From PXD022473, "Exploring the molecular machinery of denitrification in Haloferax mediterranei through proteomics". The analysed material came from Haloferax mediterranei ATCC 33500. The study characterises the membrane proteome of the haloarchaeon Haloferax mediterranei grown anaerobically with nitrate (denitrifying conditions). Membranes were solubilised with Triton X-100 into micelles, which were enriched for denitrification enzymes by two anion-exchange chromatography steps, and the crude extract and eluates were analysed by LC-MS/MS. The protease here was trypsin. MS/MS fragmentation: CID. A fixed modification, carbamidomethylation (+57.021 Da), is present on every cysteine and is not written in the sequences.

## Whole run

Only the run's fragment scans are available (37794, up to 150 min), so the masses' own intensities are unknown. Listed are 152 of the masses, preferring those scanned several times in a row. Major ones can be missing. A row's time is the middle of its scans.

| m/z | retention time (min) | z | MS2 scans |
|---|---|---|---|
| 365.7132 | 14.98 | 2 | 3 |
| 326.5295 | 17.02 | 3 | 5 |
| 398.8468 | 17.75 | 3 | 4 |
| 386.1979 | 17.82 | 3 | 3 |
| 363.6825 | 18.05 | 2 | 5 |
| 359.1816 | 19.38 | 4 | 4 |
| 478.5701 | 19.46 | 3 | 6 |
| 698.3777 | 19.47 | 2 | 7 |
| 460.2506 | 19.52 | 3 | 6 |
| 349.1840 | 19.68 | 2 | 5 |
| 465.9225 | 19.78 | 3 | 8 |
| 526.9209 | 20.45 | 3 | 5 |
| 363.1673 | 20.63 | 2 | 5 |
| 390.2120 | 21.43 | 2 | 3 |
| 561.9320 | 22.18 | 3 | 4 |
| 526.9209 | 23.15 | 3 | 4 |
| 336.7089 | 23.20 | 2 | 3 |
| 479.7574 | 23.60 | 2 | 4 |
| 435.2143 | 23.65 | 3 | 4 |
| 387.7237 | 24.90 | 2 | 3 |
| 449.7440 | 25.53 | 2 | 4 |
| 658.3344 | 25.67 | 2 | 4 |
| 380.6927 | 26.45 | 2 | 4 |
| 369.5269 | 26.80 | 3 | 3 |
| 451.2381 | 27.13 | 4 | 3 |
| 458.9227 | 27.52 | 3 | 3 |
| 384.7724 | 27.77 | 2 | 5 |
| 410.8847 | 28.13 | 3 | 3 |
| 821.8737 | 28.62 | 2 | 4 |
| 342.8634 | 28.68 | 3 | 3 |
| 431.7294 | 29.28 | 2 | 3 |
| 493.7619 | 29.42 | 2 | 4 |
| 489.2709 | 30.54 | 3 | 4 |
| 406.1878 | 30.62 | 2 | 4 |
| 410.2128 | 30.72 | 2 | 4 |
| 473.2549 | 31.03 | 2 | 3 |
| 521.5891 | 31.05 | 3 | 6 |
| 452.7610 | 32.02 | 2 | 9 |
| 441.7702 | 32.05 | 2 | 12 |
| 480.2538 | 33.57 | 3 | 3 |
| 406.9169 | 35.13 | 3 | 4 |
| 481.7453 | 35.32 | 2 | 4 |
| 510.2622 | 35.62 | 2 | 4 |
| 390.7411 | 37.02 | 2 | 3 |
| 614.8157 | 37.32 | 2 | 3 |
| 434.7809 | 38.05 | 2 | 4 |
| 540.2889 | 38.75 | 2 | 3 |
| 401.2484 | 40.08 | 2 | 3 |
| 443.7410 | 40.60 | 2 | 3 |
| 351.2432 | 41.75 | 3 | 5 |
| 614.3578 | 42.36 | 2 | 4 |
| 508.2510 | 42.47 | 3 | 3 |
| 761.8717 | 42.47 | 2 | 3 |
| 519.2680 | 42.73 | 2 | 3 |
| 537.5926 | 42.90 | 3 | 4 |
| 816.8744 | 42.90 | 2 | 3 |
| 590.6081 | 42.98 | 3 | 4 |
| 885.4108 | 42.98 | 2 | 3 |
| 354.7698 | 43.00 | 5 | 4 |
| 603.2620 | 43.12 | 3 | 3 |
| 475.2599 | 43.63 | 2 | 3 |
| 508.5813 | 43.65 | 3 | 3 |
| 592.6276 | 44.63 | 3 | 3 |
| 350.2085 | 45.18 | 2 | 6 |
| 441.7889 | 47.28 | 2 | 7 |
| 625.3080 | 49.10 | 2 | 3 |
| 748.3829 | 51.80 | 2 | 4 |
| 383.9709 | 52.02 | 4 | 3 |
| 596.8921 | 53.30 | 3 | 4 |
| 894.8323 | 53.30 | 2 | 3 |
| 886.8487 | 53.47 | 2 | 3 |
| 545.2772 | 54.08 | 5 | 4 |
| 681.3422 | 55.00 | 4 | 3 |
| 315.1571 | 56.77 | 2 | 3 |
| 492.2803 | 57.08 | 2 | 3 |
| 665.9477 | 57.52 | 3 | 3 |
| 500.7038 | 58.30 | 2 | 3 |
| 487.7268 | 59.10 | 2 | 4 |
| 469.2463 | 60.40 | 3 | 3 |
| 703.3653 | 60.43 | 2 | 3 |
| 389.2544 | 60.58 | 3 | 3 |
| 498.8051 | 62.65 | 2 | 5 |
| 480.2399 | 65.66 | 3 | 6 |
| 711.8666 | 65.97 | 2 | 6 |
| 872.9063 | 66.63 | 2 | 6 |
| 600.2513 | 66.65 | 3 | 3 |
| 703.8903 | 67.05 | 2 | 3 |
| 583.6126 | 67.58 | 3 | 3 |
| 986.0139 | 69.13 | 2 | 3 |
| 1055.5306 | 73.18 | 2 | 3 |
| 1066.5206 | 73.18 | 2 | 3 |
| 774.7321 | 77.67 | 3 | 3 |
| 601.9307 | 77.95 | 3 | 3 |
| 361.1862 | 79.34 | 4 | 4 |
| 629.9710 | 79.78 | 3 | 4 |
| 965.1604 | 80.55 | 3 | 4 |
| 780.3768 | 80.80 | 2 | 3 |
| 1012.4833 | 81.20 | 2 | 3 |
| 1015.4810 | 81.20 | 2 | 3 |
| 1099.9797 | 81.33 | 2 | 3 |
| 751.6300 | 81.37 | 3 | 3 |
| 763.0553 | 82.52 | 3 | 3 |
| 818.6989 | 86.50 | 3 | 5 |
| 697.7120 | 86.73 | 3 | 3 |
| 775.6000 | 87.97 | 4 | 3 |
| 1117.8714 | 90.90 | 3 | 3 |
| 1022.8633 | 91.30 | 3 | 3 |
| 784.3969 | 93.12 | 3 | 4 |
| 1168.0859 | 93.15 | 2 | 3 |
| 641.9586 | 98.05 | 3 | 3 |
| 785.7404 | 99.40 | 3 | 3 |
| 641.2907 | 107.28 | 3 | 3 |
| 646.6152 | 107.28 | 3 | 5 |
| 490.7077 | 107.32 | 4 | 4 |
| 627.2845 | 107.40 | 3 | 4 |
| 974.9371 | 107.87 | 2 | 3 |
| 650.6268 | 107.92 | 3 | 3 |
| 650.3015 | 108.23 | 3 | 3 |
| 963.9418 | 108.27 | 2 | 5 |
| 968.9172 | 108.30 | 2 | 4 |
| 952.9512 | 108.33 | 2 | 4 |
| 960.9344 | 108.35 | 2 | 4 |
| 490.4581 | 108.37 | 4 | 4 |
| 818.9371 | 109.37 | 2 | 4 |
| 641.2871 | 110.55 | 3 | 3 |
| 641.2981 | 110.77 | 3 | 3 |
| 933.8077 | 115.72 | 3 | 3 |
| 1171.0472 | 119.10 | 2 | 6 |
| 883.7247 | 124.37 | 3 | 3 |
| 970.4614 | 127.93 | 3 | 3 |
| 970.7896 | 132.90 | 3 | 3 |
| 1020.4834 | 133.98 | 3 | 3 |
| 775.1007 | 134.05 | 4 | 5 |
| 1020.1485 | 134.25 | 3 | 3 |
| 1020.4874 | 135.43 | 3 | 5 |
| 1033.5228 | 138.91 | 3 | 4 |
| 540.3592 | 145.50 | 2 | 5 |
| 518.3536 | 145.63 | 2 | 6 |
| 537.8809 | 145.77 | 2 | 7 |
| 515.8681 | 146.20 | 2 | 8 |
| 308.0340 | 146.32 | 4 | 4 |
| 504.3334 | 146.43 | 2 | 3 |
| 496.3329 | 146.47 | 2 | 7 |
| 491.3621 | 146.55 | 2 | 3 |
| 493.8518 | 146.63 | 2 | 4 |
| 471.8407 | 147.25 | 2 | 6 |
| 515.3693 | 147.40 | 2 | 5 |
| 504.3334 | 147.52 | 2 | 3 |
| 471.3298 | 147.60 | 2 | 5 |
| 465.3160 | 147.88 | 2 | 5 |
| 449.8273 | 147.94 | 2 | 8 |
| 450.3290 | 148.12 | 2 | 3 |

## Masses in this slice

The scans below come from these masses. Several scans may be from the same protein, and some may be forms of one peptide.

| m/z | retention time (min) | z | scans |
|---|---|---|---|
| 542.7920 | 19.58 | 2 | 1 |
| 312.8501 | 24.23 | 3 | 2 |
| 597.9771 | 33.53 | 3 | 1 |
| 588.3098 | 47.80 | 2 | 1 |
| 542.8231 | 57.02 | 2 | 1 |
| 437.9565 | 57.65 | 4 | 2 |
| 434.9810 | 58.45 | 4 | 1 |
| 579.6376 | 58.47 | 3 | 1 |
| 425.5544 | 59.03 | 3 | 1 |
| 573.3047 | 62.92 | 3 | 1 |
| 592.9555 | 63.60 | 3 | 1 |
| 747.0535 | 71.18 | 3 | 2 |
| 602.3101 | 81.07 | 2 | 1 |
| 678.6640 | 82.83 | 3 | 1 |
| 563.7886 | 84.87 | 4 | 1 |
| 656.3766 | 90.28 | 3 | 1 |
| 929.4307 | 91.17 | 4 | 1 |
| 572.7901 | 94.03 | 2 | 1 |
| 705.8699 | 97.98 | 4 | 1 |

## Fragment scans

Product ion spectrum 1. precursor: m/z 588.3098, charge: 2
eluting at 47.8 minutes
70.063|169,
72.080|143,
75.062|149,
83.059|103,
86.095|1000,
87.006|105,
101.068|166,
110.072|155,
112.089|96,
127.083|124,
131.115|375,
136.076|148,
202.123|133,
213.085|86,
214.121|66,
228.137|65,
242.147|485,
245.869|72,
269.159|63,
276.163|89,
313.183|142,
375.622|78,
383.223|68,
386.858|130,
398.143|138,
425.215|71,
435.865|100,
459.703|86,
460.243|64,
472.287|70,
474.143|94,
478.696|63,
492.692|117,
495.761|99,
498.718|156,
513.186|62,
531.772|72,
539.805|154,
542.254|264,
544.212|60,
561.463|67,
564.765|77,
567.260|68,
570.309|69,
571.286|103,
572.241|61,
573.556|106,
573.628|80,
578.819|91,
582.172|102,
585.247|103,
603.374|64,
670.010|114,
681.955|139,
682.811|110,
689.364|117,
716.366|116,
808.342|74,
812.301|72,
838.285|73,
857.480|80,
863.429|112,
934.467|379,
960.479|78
Assigned peaks:
* 86.095 = imm(L/I)
* 242.147 = b2
* 313.183 = b3
* 460.243 = b4
* 531.772 = y9 2+
* 570.309 = b5-H2O
* 571.286 = b5-NH3
* 716.366 = y6
* 863.429 = y7
* 934.467 = y8
Best match: LQAFQNLGER 0.45

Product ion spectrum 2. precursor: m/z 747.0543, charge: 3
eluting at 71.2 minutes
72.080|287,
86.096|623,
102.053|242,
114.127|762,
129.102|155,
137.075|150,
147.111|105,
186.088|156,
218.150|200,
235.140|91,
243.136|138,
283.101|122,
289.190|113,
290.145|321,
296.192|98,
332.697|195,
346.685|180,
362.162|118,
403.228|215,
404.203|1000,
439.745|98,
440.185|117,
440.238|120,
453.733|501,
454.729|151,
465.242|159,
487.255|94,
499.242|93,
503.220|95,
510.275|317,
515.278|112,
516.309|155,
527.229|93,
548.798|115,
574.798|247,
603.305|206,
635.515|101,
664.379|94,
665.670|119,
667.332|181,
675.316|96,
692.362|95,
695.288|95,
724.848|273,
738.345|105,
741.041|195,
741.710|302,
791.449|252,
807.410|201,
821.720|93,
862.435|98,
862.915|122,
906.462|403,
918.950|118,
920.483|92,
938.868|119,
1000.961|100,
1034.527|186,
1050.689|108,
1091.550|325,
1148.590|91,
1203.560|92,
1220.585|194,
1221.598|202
Assigned peaks: -
Best match: no confident match

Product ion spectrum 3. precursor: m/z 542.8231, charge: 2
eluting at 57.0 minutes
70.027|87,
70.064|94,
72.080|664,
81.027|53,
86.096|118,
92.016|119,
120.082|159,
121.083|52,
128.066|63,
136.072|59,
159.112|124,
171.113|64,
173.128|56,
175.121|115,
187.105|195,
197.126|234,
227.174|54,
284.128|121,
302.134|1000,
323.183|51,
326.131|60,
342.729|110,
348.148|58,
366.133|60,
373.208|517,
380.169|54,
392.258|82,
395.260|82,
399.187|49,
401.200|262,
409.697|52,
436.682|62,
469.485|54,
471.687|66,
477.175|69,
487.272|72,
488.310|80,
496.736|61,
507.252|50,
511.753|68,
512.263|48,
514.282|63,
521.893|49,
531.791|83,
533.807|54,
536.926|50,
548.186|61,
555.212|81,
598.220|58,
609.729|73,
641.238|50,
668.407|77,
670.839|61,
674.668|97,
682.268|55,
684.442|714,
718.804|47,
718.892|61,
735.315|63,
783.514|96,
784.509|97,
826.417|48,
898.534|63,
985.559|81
Assigned peaks:
* 70.064 = imm(P)
* 72.080 = imm(V)
* 86.096 = imm(L/I)
* 159.112 = a2
* 175.121 = y1
* 187.105 = b2
* 197.126 = internal VP
* 284.128 = b3-H2O
* 302.134 = b3
* 342.729 = y6 2+
* 373.208 = a4
* 392.258 = y7 2+
* 399.187 = internal SDVP
* 401.200 = b4
* 488.310 = y4
* 533.807 = prec-H2O 2+
* 684.442 = y6
* 783.514 = y7
* 898.534 = y8
* 985.559 = y9
Best match: VSDVPVLTVR 0.99

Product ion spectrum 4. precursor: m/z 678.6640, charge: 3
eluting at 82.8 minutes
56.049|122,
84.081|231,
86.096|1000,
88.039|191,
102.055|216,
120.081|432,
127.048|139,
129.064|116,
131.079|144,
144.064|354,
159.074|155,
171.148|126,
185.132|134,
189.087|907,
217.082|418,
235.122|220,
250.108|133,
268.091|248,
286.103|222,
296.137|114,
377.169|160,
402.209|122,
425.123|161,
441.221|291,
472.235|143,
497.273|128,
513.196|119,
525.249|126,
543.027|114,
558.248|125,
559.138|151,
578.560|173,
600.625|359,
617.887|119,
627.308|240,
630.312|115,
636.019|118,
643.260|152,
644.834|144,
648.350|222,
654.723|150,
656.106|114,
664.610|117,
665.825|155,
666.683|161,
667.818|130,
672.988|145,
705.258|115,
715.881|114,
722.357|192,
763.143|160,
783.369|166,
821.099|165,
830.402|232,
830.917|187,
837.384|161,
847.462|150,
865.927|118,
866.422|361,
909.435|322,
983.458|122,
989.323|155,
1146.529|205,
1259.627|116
Assigned peaks:
* 86.096 = imm(L/I)
* 88.039 = a1
* 102.055 = imm(E)
* 189.087 = a2
* 217.082 = b2
* 286.103 = b3-H2O
* 441.221 = y3
* 627.308 = y4
* 630.312 = y9 2+
* 665.825 = y10 2+
* 672.988 = prec-NH3 3+
* 830.402 = y13 2+
* 865.927 = y14 2+
* 909.435 = y15 2+
* 983.458 = y7
* 1146.529 = y8
* 1259.627 = y9
Best match: DTSASELAIYDQLWHER 0.99

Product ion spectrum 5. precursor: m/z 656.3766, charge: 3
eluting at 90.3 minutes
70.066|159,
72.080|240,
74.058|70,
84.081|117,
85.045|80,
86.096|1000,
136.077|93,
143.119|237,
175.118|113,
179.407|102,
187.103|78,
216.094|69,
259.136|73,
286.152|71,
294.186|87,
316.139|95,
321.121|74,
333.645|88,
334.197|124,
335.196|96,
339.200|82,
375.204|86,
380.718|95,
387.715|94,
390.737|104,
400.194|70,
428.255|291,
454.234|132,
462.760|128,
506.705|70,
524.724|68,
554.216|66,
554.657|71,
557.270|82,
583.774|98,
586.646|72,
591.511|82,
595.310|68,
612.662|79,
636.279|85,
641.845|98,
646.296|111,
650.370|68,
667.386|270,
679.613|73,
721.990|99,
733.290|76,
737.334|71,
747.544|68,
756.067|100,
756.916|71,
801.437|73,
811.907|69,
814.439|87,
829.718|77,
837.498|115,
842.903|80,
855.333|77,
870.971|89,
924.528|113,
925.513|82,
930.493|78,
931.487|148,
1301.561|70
Assigned peaks: -
Best match: no reliable match

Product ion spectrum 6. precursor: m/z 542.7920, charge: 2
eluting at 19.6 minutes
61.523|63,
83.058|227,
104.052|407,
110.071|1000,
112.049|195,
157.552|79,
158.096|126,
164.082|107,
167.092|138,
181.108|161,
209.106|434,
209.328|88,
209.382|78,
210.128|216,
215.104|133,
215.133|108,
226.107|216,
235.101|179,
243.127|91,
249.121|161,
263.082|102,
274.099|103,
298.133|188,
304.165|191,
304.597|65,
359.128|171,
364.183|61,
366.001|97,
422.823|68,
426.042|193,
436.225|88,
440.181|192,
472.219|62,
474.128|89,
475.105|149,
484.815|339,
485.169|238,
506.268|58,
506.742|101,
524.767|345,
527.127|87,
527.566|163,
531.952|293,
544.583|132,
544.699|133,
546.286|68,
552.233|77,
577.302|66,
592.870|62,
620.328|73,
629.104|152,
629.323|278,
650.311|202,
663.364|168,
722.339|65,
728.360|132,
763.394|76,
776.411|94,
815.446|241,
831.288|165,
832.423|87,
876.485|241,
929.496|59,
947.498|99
Assigned peaks:
* 110.071 = imm(H)
* 181.108 = a2
* 209.106 = b2
* 304.165 = y2
* 650.311 = y6
* 763.394 = y7
* 876.485 = y8
* 929.496 = y9-H2O
* 947.498 = y9
Best match: HAILGSTTER 0.99

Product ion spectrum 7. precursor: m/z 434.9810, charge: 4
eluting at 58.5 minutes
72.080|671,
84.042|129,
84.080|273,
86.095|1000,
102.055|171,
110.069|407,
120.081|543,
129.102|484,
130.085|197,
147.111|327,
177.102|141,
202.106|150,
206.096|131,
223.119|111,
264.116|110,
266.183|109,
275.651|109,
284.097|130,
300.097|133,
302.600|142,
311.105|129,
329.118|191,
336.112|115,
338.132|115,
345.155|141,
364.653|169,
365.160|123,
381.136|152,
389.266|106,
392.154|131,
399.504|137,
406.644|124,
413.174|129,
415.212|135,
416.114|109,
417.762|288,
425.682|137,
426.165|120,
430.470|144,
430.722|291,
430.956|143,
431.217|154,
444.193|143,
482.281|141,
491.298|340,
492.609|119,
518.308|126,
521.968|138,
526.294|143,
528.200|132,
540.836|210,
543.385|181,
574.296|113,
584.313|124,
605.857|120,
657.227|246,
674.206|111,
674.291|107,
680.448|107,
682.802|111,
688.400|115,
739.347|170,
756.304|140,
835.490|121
Assigned peaks:
* 72.080 = imm(V)
* 84.080 = imm(K-NH3)
* 86.095 = imm(L/I)
* 102.055 = imm(E)
* 110.069 = imm(H)
* 120.081 = imm(F)
* 129.102 = y1-H2O
* 130.085 = y1-NH3
* 147.111 = y1
* 329.118 = b5 2+
* 381.136 = b3-H2O
* 417.762 = y8 2+
* 430.470 = prec-H2O 4+
* 430.722 = prec-NH3 4+
* 491.298 = y9 2+
* 492.609 = y13 3+
* 518.308 = internal PHVAL
* 526.294 = y14 3+
* 540.836 = y10 2+
* 543.385 = y5
* 657.227 = b5
* 680.448 = y6
* 682.802 = b12 2+
* 739.347 = b13 2+
* 756.304 = b6
Best match: CTHEEVFGPHVALLK 0.90

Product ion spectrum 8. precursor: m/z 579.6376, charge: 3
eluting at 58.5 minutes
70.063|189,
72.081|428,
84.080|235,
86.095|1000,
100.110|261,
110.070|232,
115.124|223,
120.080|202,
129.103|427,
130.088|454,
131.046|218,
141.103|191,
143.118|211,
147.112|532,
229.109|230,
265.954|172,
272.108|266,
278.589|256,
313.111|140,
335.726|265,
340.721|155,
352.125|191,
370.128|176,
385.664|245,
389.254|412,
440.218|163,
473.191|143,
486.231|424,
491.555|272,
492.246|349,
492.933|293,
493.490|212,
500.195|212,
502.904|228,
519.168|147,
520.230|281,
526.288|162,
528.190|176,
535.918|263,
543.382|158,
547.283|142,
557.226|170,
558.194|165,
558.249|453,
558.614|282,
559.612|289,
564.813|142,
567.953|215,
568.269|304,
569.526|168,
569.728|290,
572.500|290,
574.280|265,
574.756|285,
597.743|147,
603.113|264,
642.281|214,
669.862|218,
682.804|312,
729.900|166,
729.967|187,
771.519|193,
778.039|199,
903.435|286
The same neutral mass as scan 7, at another charge and at about the same time. Recurring here: scan 7's b12 2+, y1, y5 and y14 3+.
Assigned peaks:
* 70.063 = imm(P)
* 72.081 = imm(V)
* 84.080 = imm(K-NH3)
* 86.095 = imm(L/I)
* 110.070 = imm(H)
* 120.080 = imm(F)
* 129.103 = y1-H2O
* 130.088 = y1-NH3
* 147.112 = y1
* 340.721 = y6 2+
* 389.254 = y7 2+
* 526.288 = y14 3+
* 528.190 = b4
* 543.382 = y5
* 597.743 = b10 2+
* 669.862 = y12 2+
* 682.804 = b12 2+
* 729.900 = y13-NH3 2+
Best match: CTHEEVFGPHVALLK 0.90

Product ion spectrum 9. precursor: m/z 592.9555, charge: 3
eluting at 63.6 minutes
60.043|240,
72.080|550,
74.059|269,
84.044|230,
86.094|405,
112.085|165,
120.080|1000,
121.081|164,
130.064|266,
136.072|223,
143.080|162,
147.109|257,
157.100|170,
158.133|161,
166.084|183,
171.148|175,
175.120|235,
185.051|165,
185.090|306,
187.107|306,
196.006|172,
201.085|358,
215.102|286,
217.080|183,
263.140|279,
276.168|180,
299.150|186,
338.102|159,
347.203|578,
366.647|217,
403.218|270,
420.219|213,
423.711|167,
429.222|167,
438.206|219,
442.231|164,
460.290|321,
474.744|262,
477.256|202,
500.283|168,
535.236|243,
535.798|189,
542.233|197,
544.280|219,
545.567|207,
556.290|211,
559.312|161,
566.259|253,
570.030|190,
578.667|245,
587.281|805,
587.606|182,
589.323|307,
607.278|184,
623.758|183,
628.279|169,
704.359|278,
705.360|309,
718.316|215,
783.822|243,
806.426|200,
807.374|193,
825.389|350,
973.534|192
Assigned peaks:
* 60.043 = imm(S)
* 74.059 = imm(T)
* 84.044 = imm(E-H2O)
* 86.094 = imm(L/I)
* 120.080 = imm(F)
* 175.120 = y1
* 276.168 = y2
* 347.203 = y3
* 460.290 = y4
* 587.281 = prec-NH3 3+
* 589.323 = y5
* 607.278 = b6-H2O
* 704.359 = y6
* 807.374 = b8-H2O
* 825.389 = b8
Best match: ETGHSLAEFTDEIATR 0.90

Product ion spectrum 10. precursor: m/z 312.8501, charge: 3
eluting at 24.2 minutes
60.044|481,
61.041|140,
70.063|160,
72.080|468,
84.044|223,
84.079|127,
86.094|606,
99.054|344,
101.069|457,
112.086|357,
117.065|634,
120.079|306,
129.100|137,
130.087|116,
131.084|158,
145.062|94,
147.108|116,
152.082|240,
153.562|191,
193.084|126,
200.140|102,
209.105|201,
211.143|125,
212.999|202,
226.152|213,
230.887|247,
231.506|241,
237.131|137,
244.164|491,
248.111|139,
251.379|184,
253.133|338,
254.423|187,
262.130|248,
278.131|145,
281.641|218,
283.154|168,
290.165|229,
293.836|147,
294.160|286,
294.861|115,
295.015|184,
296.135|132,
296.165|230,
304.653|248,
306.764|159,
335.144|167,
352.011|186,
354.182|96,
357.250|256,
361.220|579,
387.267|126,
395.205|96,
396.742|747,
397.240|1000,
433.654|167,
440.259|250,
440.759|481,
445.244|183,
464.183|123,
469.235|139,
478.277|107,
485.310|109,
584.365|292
Assigned peaks:
* 60.044 = imm(S)
* 70.063 = imm(P)
* 72.080 = imm(V)
* 84.044 = imm(Q-NH3)
* 86.094 = imm(L/I)
* 117.065 = a2
* 130.087 = y1-NH3
* 145.062 = b2
* 244.164 = y2
* 281.641 = b6-H2O 2+
* 296.135 = internal SAH
* 335.144 = b4-H2O
* 357.250 = y3
* 361.220 = y6 2+
* 395.205 = internal SAHV
* 396.742 = y7 2+
* 440.259 = y8 2+
* 478.277 = internal HVQL
* 485.310 = y4
* 584.365 = y5
Best match: GSAHVQLPK 0.99

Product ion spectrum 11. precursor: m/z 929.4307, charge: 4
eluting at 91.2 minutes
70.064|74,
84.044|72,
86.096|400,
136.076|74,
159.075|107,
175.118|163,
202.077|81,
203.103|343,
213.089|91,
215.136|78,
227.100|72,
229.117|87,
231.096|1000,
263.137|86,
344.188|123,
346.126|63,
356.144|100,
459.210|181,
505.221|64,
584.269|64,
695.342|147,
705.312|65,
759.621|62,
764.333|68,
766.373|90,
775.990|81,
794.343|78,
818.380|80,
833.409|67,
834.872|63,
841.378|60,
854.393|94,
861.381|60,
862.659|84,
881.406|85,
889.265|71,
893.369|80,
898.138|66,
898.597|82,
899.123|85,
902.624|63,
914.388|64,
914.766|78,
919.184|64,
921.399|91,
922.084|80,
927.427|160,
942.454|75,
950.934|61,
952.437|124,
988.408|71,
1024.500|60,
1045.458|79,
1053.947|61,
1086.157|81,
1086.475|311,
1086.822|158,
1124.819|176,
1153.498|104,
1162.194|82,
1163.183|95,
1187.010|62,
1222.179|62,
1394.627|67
Assigned peaks:
* 70.064 = imm(P)
* 84.044 = imm(E-H2O)
* 86.096 = imm(L/I)
* 136.076 = imm(Y)
* 175.118 = y1
* 203.103 = a2
* 213.089 = b2-H2O
* 229.117 = internal LD
* 231.096 = b2
* 344.188 = b3
* 356.144 = internal PEE
* 459.210 = b4
* 695.342 = y5
* 766.373 = y6
* 881.406 = y7
* 893.369 = b16 2+
* 927.427 = b8
* 952.437 = y8
* 1024.500 = b9
* 1086.157 = y28 3+
* 1162.194 = y30 3+
* 1394.627 = y24 2+
Best match: TELDPEEIPEGHEDGHWVGPFVYEADAYEDLR 0.90

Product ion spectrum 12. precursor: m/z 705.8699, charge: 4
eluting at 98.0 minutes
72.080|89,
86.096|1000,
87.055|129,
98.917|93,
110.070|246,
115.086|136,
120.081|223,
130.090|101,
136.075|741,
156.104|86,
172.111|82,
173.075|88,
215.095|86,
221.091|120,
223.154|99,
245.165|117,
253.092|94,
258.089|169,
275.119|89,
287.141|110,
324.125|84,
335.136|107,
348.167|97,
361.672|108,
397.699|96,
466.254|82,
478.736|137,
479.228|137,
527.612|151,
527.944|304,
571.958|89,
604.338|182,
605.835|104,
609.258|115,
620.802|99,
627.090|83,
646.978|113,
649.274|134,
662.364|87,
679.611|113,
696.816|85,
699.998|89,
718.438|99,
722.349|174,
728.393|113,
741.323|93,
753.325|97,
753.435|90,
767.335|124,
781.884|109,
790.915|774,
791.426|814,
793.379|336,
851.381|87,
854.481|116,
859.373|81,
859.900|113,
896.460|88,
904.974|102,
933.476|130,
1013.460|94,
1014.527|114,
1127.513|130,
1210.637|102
Assigned peaks:
* 72.080 = imm(V)
* 86.096 = imm(L/I)
* 87.055 = imm(N)
* 110.070 = imm(H)
* 120.081 = imm(F)
* 136.075 = imm(Y)
* 221.091 = internal YG
* 253.092 = b2
* 258.089 = internal PC
* 324.125 = b3
* 335.136 = internal YGN
* 361.672 = b7 2+
* 478.736 = b9 2+
* 527.612 = y15 3+
* 604.338 = y6
* 605.835 = y12 2+
* 609.258 = b6
* 620.802 = b12 2+
* 662.364 = y13 2+
* 722.349 = b7
* 790.915 = y15 2+
* 793.379 = b8
* 854.481 = y8
* 1013.460 = b10
* 1014.527 = y19 2+
* 1127.513 = b11
* 1210.637 = y12
Best match: DHAEVGLAYGNLPCIGAEVHLPFGGVK 0.90

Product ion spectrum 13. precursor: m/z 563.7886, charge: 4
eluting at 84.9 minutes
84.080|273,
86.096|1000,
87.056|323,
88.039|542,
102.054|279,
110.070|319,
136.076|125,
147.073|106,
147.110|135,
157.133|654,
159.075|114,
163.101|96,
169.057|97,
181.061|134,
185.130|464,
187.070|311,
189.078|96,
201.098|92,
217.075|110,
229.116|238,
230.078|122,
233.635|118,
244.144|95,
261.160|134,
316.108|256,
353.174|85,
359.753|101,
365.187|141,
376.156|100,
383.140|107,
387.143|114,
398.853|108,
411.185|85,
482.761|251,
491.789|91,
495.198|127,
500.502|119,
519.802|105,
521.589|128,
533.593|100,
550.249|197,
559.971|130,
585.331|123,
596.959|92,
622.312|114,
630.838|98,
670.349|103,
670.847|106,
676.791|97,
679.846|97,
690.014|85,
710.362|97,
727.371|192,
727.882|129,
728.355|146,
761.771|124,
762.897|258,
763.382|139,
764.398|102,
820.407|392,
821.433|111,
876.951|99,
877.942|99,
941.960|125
Assigned peaks:
* 84.080 = imm(K-NH3)
* 86.096 = imm(L/I)
* 87.056 = imm(N)
* 88.039 = imm(D)
* 102.054 = imm(E)
* 110.070 = imm(H)
* 157.133 = a2
* 185.130 = b2
* 482.761 = y8 2+
* 585.331 = y5
* 670.349 = y11 2+
* 670.847 = y11 2+ 13C
* 690.014 = y18 3+
* 727.371 = y12 2+
* 728.355 = b7
* 762.897 = y13 2+
* 820.407 = y14 2+
* 876.951 = y15 2+
Best match: ALADELDANDFLHIETSHLK 0.90

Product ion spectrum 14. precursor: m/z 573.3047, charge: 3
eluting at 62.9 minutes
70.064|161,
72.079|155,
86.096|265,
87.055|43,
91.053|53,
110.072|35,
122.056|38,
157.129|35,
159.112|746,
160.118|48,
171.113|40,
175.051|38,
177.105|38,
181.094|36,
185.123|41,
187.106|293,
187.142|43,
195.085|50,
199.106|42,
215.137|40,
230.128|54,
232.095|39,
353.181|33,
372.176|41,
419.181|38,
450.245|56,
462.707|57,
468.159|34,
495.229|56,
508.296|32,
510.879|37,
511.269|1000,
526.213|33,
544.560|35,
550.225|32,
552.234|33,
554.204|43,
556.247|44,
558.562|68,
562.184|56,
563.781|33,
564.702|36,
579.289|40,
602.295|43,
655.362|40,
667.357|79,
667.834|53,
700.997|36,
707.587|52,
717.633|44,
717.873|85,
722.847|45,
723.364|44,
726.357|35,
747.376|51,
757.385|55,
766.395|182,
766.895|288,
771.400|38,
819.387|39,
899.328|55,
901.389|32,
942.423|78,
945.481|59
Assigned peaks: -
Best match: unidentified

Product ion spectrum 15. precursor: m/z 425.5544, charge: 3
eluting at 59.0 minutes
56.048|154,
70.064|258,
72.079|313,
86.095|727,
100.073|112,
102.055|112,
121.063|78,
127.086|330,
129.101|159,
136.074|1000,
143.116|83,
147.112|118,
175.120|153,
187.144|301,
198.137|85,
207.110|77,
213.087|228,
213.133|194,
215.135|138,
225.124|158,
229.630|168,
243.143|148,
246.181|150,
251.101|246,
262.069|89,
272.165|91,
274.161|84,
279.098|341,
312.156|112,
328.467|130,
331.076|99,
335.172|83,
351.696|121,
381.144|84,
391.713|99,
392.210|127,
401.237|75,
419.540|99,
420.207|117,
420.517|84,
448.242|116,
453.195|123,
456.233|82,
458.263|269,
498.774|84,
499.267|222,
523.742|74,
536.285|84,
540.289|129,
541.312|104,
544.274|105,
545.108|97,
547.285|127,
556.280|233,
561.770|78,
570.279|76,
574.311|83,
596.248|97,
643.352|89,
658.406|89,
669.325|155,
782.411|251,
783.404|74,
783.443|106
Assigned peaks:
* 86.095 = imm(L/I)
* 102.055 = imm(E)
* 136.074 = imm(Y)
* 175.120 = y1
* 213.133 = y3 2+
* 251.101 = a2
* 279.098 = b2
* 335.172 = y5 2+
* 391.713 = y6 2+
* 419.540 = prec-H2O 3+
* 498.774 = y8 2+
* 540.289 = y4
* 547.285 = y9-H2O 2+
* 556.280 = y9 2+
* 669.325 = y5
* 782.411 = y6
Best match: YDTLLEDLHR 0.99

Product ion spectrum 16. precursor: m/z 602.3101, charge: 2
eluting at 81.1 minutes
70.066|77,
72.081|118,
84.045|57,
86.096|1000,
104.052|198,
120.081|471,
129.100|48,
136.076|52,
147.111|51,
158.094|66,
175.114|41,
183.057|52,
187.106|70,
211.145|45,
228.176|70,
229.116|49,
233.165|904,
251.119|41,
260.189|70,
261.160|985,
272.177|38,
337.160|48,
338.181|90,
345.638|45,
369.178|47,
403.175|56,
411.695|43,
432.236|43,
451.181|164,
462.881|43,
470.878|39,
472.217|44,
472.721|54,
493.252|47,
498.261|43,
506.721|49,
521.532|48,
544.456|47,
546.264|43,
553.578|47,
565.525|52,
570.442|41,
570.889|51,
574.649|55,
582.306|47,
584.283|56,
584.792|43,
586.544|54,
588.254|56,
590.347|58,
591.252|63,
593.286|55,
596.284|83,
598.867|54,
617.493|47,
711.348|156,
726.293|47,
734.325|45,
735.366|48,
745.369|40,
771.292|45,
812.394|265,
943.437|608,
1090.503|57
Assigned peaks:
* 84.045 = imm(E-H2O)
* 86.096 = imm(L/I)
* 104.052 = imm(M)
* 120.081 = imm(F)
* 136.076 = imm(Y)
* 158.094 = y1-NH3
* 233.165 = a2
* 261.160 = b2
* 338.181 = y2
* 472.217 = y7 2+
* 493.252 = b4
* 582.306 = y4
* 593.286 = prec-H2O 2+
* 711.348 = y5
* 812.394 = y6
* 943.437 = y7
* 1090.503 = y8
Best match: LFMTEMLYR 0.90

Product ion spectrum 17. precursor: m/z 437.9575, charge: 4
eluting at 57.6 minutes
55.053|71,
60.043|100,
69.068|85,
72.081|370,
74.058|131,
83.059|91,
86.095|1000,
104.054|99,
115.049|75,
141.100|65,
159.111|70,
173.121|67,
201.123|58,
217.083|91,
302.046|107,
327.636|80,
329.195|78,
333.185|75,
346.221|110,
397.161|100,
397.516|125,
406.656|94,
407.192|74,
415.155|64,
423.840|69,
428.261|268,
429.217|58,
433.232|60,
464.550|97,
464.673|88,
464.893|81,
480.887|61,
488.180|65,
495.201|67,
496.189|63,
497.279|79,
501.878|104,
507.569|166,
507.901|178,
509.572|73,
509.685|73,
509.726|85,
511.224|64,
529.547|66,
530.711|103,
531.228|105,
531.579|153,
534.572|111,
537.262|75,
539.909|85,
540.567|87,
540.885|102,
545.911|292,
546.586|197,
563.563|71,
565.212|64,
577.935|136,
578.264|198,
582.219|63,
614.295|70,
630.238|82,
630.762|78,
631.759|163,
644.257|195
Assigned peaks: -
Best match: no confident match

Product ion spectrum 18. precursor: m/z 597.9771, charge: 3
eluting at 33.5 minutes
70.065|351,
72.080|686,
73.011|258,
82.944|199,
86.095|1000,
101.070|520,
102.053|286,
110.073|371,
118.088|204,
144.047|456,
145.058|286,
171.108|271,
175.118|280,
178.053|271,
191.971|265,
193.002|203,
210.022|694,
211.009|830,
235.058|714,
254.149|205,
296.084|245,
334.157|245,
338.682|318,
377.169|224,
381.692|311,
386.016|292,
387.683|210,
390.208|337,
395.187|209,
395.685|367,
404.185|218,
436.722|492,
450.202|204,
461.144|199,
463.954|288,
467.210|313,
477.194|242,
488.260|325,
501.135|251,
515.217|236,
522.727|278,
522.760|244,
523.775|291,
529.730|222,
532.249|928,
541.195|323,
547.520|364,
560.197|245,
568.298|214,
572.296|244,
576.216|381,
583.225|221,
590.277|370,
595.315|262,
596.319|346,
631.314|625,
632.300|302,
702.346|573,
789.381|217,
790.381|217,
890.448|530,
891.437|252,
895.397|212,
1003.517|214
Assigned peaks:
* 70.065 = imm(P)
* 72.080 = imm(V)
* 86.095 = imm(L/I)
* 101.070 = imm(Q)
* 110.073 = imm(H)
* 175.118 = y1
* 254.149 = internal PVG
* 381.692 = b8 2+
* 395.187 = y7 2+
* 404.185 = y3
* 436.722 = b9-H2O 2+
* 515.217 = y4-NH3
* 532.249 = y4
* 572.296 = b12-H2O 2+
* 631.314 = y5
* 702.346 = y6
* 789.381 = y7
* 790.381 = y7 13C
* 890.448 = b9
* 1003.517 = b10
Best match: VANHPVGSQLSAVQNDR 0.99

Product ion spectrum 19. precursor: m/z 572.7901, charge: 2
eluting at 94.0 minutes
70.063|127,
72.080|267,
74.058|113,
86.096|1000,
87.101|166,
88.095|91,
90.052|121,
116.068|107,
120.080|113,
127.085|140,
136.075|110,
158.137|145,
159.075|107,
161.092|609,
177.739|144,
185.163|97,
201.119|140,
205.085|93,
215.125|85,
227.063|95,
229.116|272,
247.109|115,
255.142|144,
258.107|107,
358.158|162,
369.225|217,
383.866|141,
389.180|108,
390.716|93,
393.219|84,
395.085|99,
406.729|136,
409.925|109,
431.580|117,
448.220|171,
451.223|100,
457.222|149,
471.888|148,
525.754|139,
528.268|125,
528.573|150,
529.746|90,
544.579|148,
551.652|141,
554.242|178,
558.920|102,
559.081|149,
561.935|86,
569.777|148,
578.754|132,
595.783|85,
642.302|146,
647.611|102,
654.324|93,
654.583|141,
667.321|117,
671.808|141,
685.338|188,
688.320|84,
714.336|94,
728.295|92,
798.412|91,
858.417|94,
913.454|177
Assigned peaks:
* 72.080 = imm(V)
* 86.096 = imm(L/I)
* 161.092 = y2
* 227.063 = b2-H2O
* 258.107 = internal DAA
* 358.158 = b3
* 457.222 = b4
* 554.242 = b5-H2O
* 667.321 = b6-H2O
* 685.338 = b6
* 798.412 = b7
* 913.454 = b8
Best match: EDLVDIIDAAA 0.99

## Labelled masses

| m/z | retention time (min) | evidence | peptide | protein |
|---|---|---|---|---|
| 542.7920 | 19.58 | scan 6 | HAILGSTTER | uspA |
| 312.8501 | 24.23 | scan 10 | GSAHVQLPK | fixC |
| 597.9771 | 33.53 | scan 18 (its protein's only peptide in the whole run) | VANHPVGSQLSAVQNDR | Ferrichrome-binding protein (M0IUX7) (rests on one peptide) |
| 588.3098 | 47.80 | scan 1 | LQAFQNLGER (only a guess) | exsB, if the peptide is right |
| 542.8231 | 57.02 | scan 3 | VSDVPVLTVR | uspA |
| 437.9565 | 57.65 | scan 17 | unassigned | - |
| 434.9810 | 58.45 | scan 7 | CTHEEVFGPHVALLK | putA |
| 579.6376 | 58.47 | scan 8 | CTHEEVFGPHVALLK | putA |
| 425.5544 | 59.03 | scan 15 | YDTLLEDLHR | fixC |
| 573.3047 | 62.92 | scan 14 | unassigned | - |
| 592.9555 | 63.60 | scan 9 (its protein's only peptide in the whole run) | ETGHSLAEFTDEIATR | gph (rests on one peptide) |
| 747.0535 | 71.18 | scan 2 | unassigned | - |
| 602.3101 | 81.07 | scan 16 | LFMTEMLYR | fixC |
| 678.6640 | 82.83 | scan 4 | DTSASELAIYDQLWHER | fixC |
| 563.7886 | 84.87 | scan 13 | ALADELDANDFLHIETSHLK | exsB |
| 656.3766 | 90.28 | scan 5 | unassigned | - |
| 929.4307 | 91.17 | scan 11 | TELDPEEIPEGHEDGHWVGPFVYEADAYEDLR | putA |
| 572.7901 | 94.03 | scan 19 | EDLVDIIDAAA | trxA |
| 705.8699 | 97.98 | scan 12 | DHAEVGLAYGNLPCIGAEVHLPFGGVK | putA |

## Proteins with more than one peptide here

- Scans 3 and 6: 2 peptides of Universal stress protein (uspA, I3R355). These scans cover residues 120-129 and 133-142 of its 143 residues.
- Scans 4, 10, 15 and 16: 4 peptides of FAD-dependent oxidoreductase (fixC, I3R5U2). These scans cover residues 266-274, 323-339, 348-356 and 362-371 of its 410 residues.
- Scans 7, 8, 11 and 12: 3 peptides of Aldehyde dehydrogenase (putA, I3R3V2). These scans cover residues 354-400 and 436-462 of its 507 residues.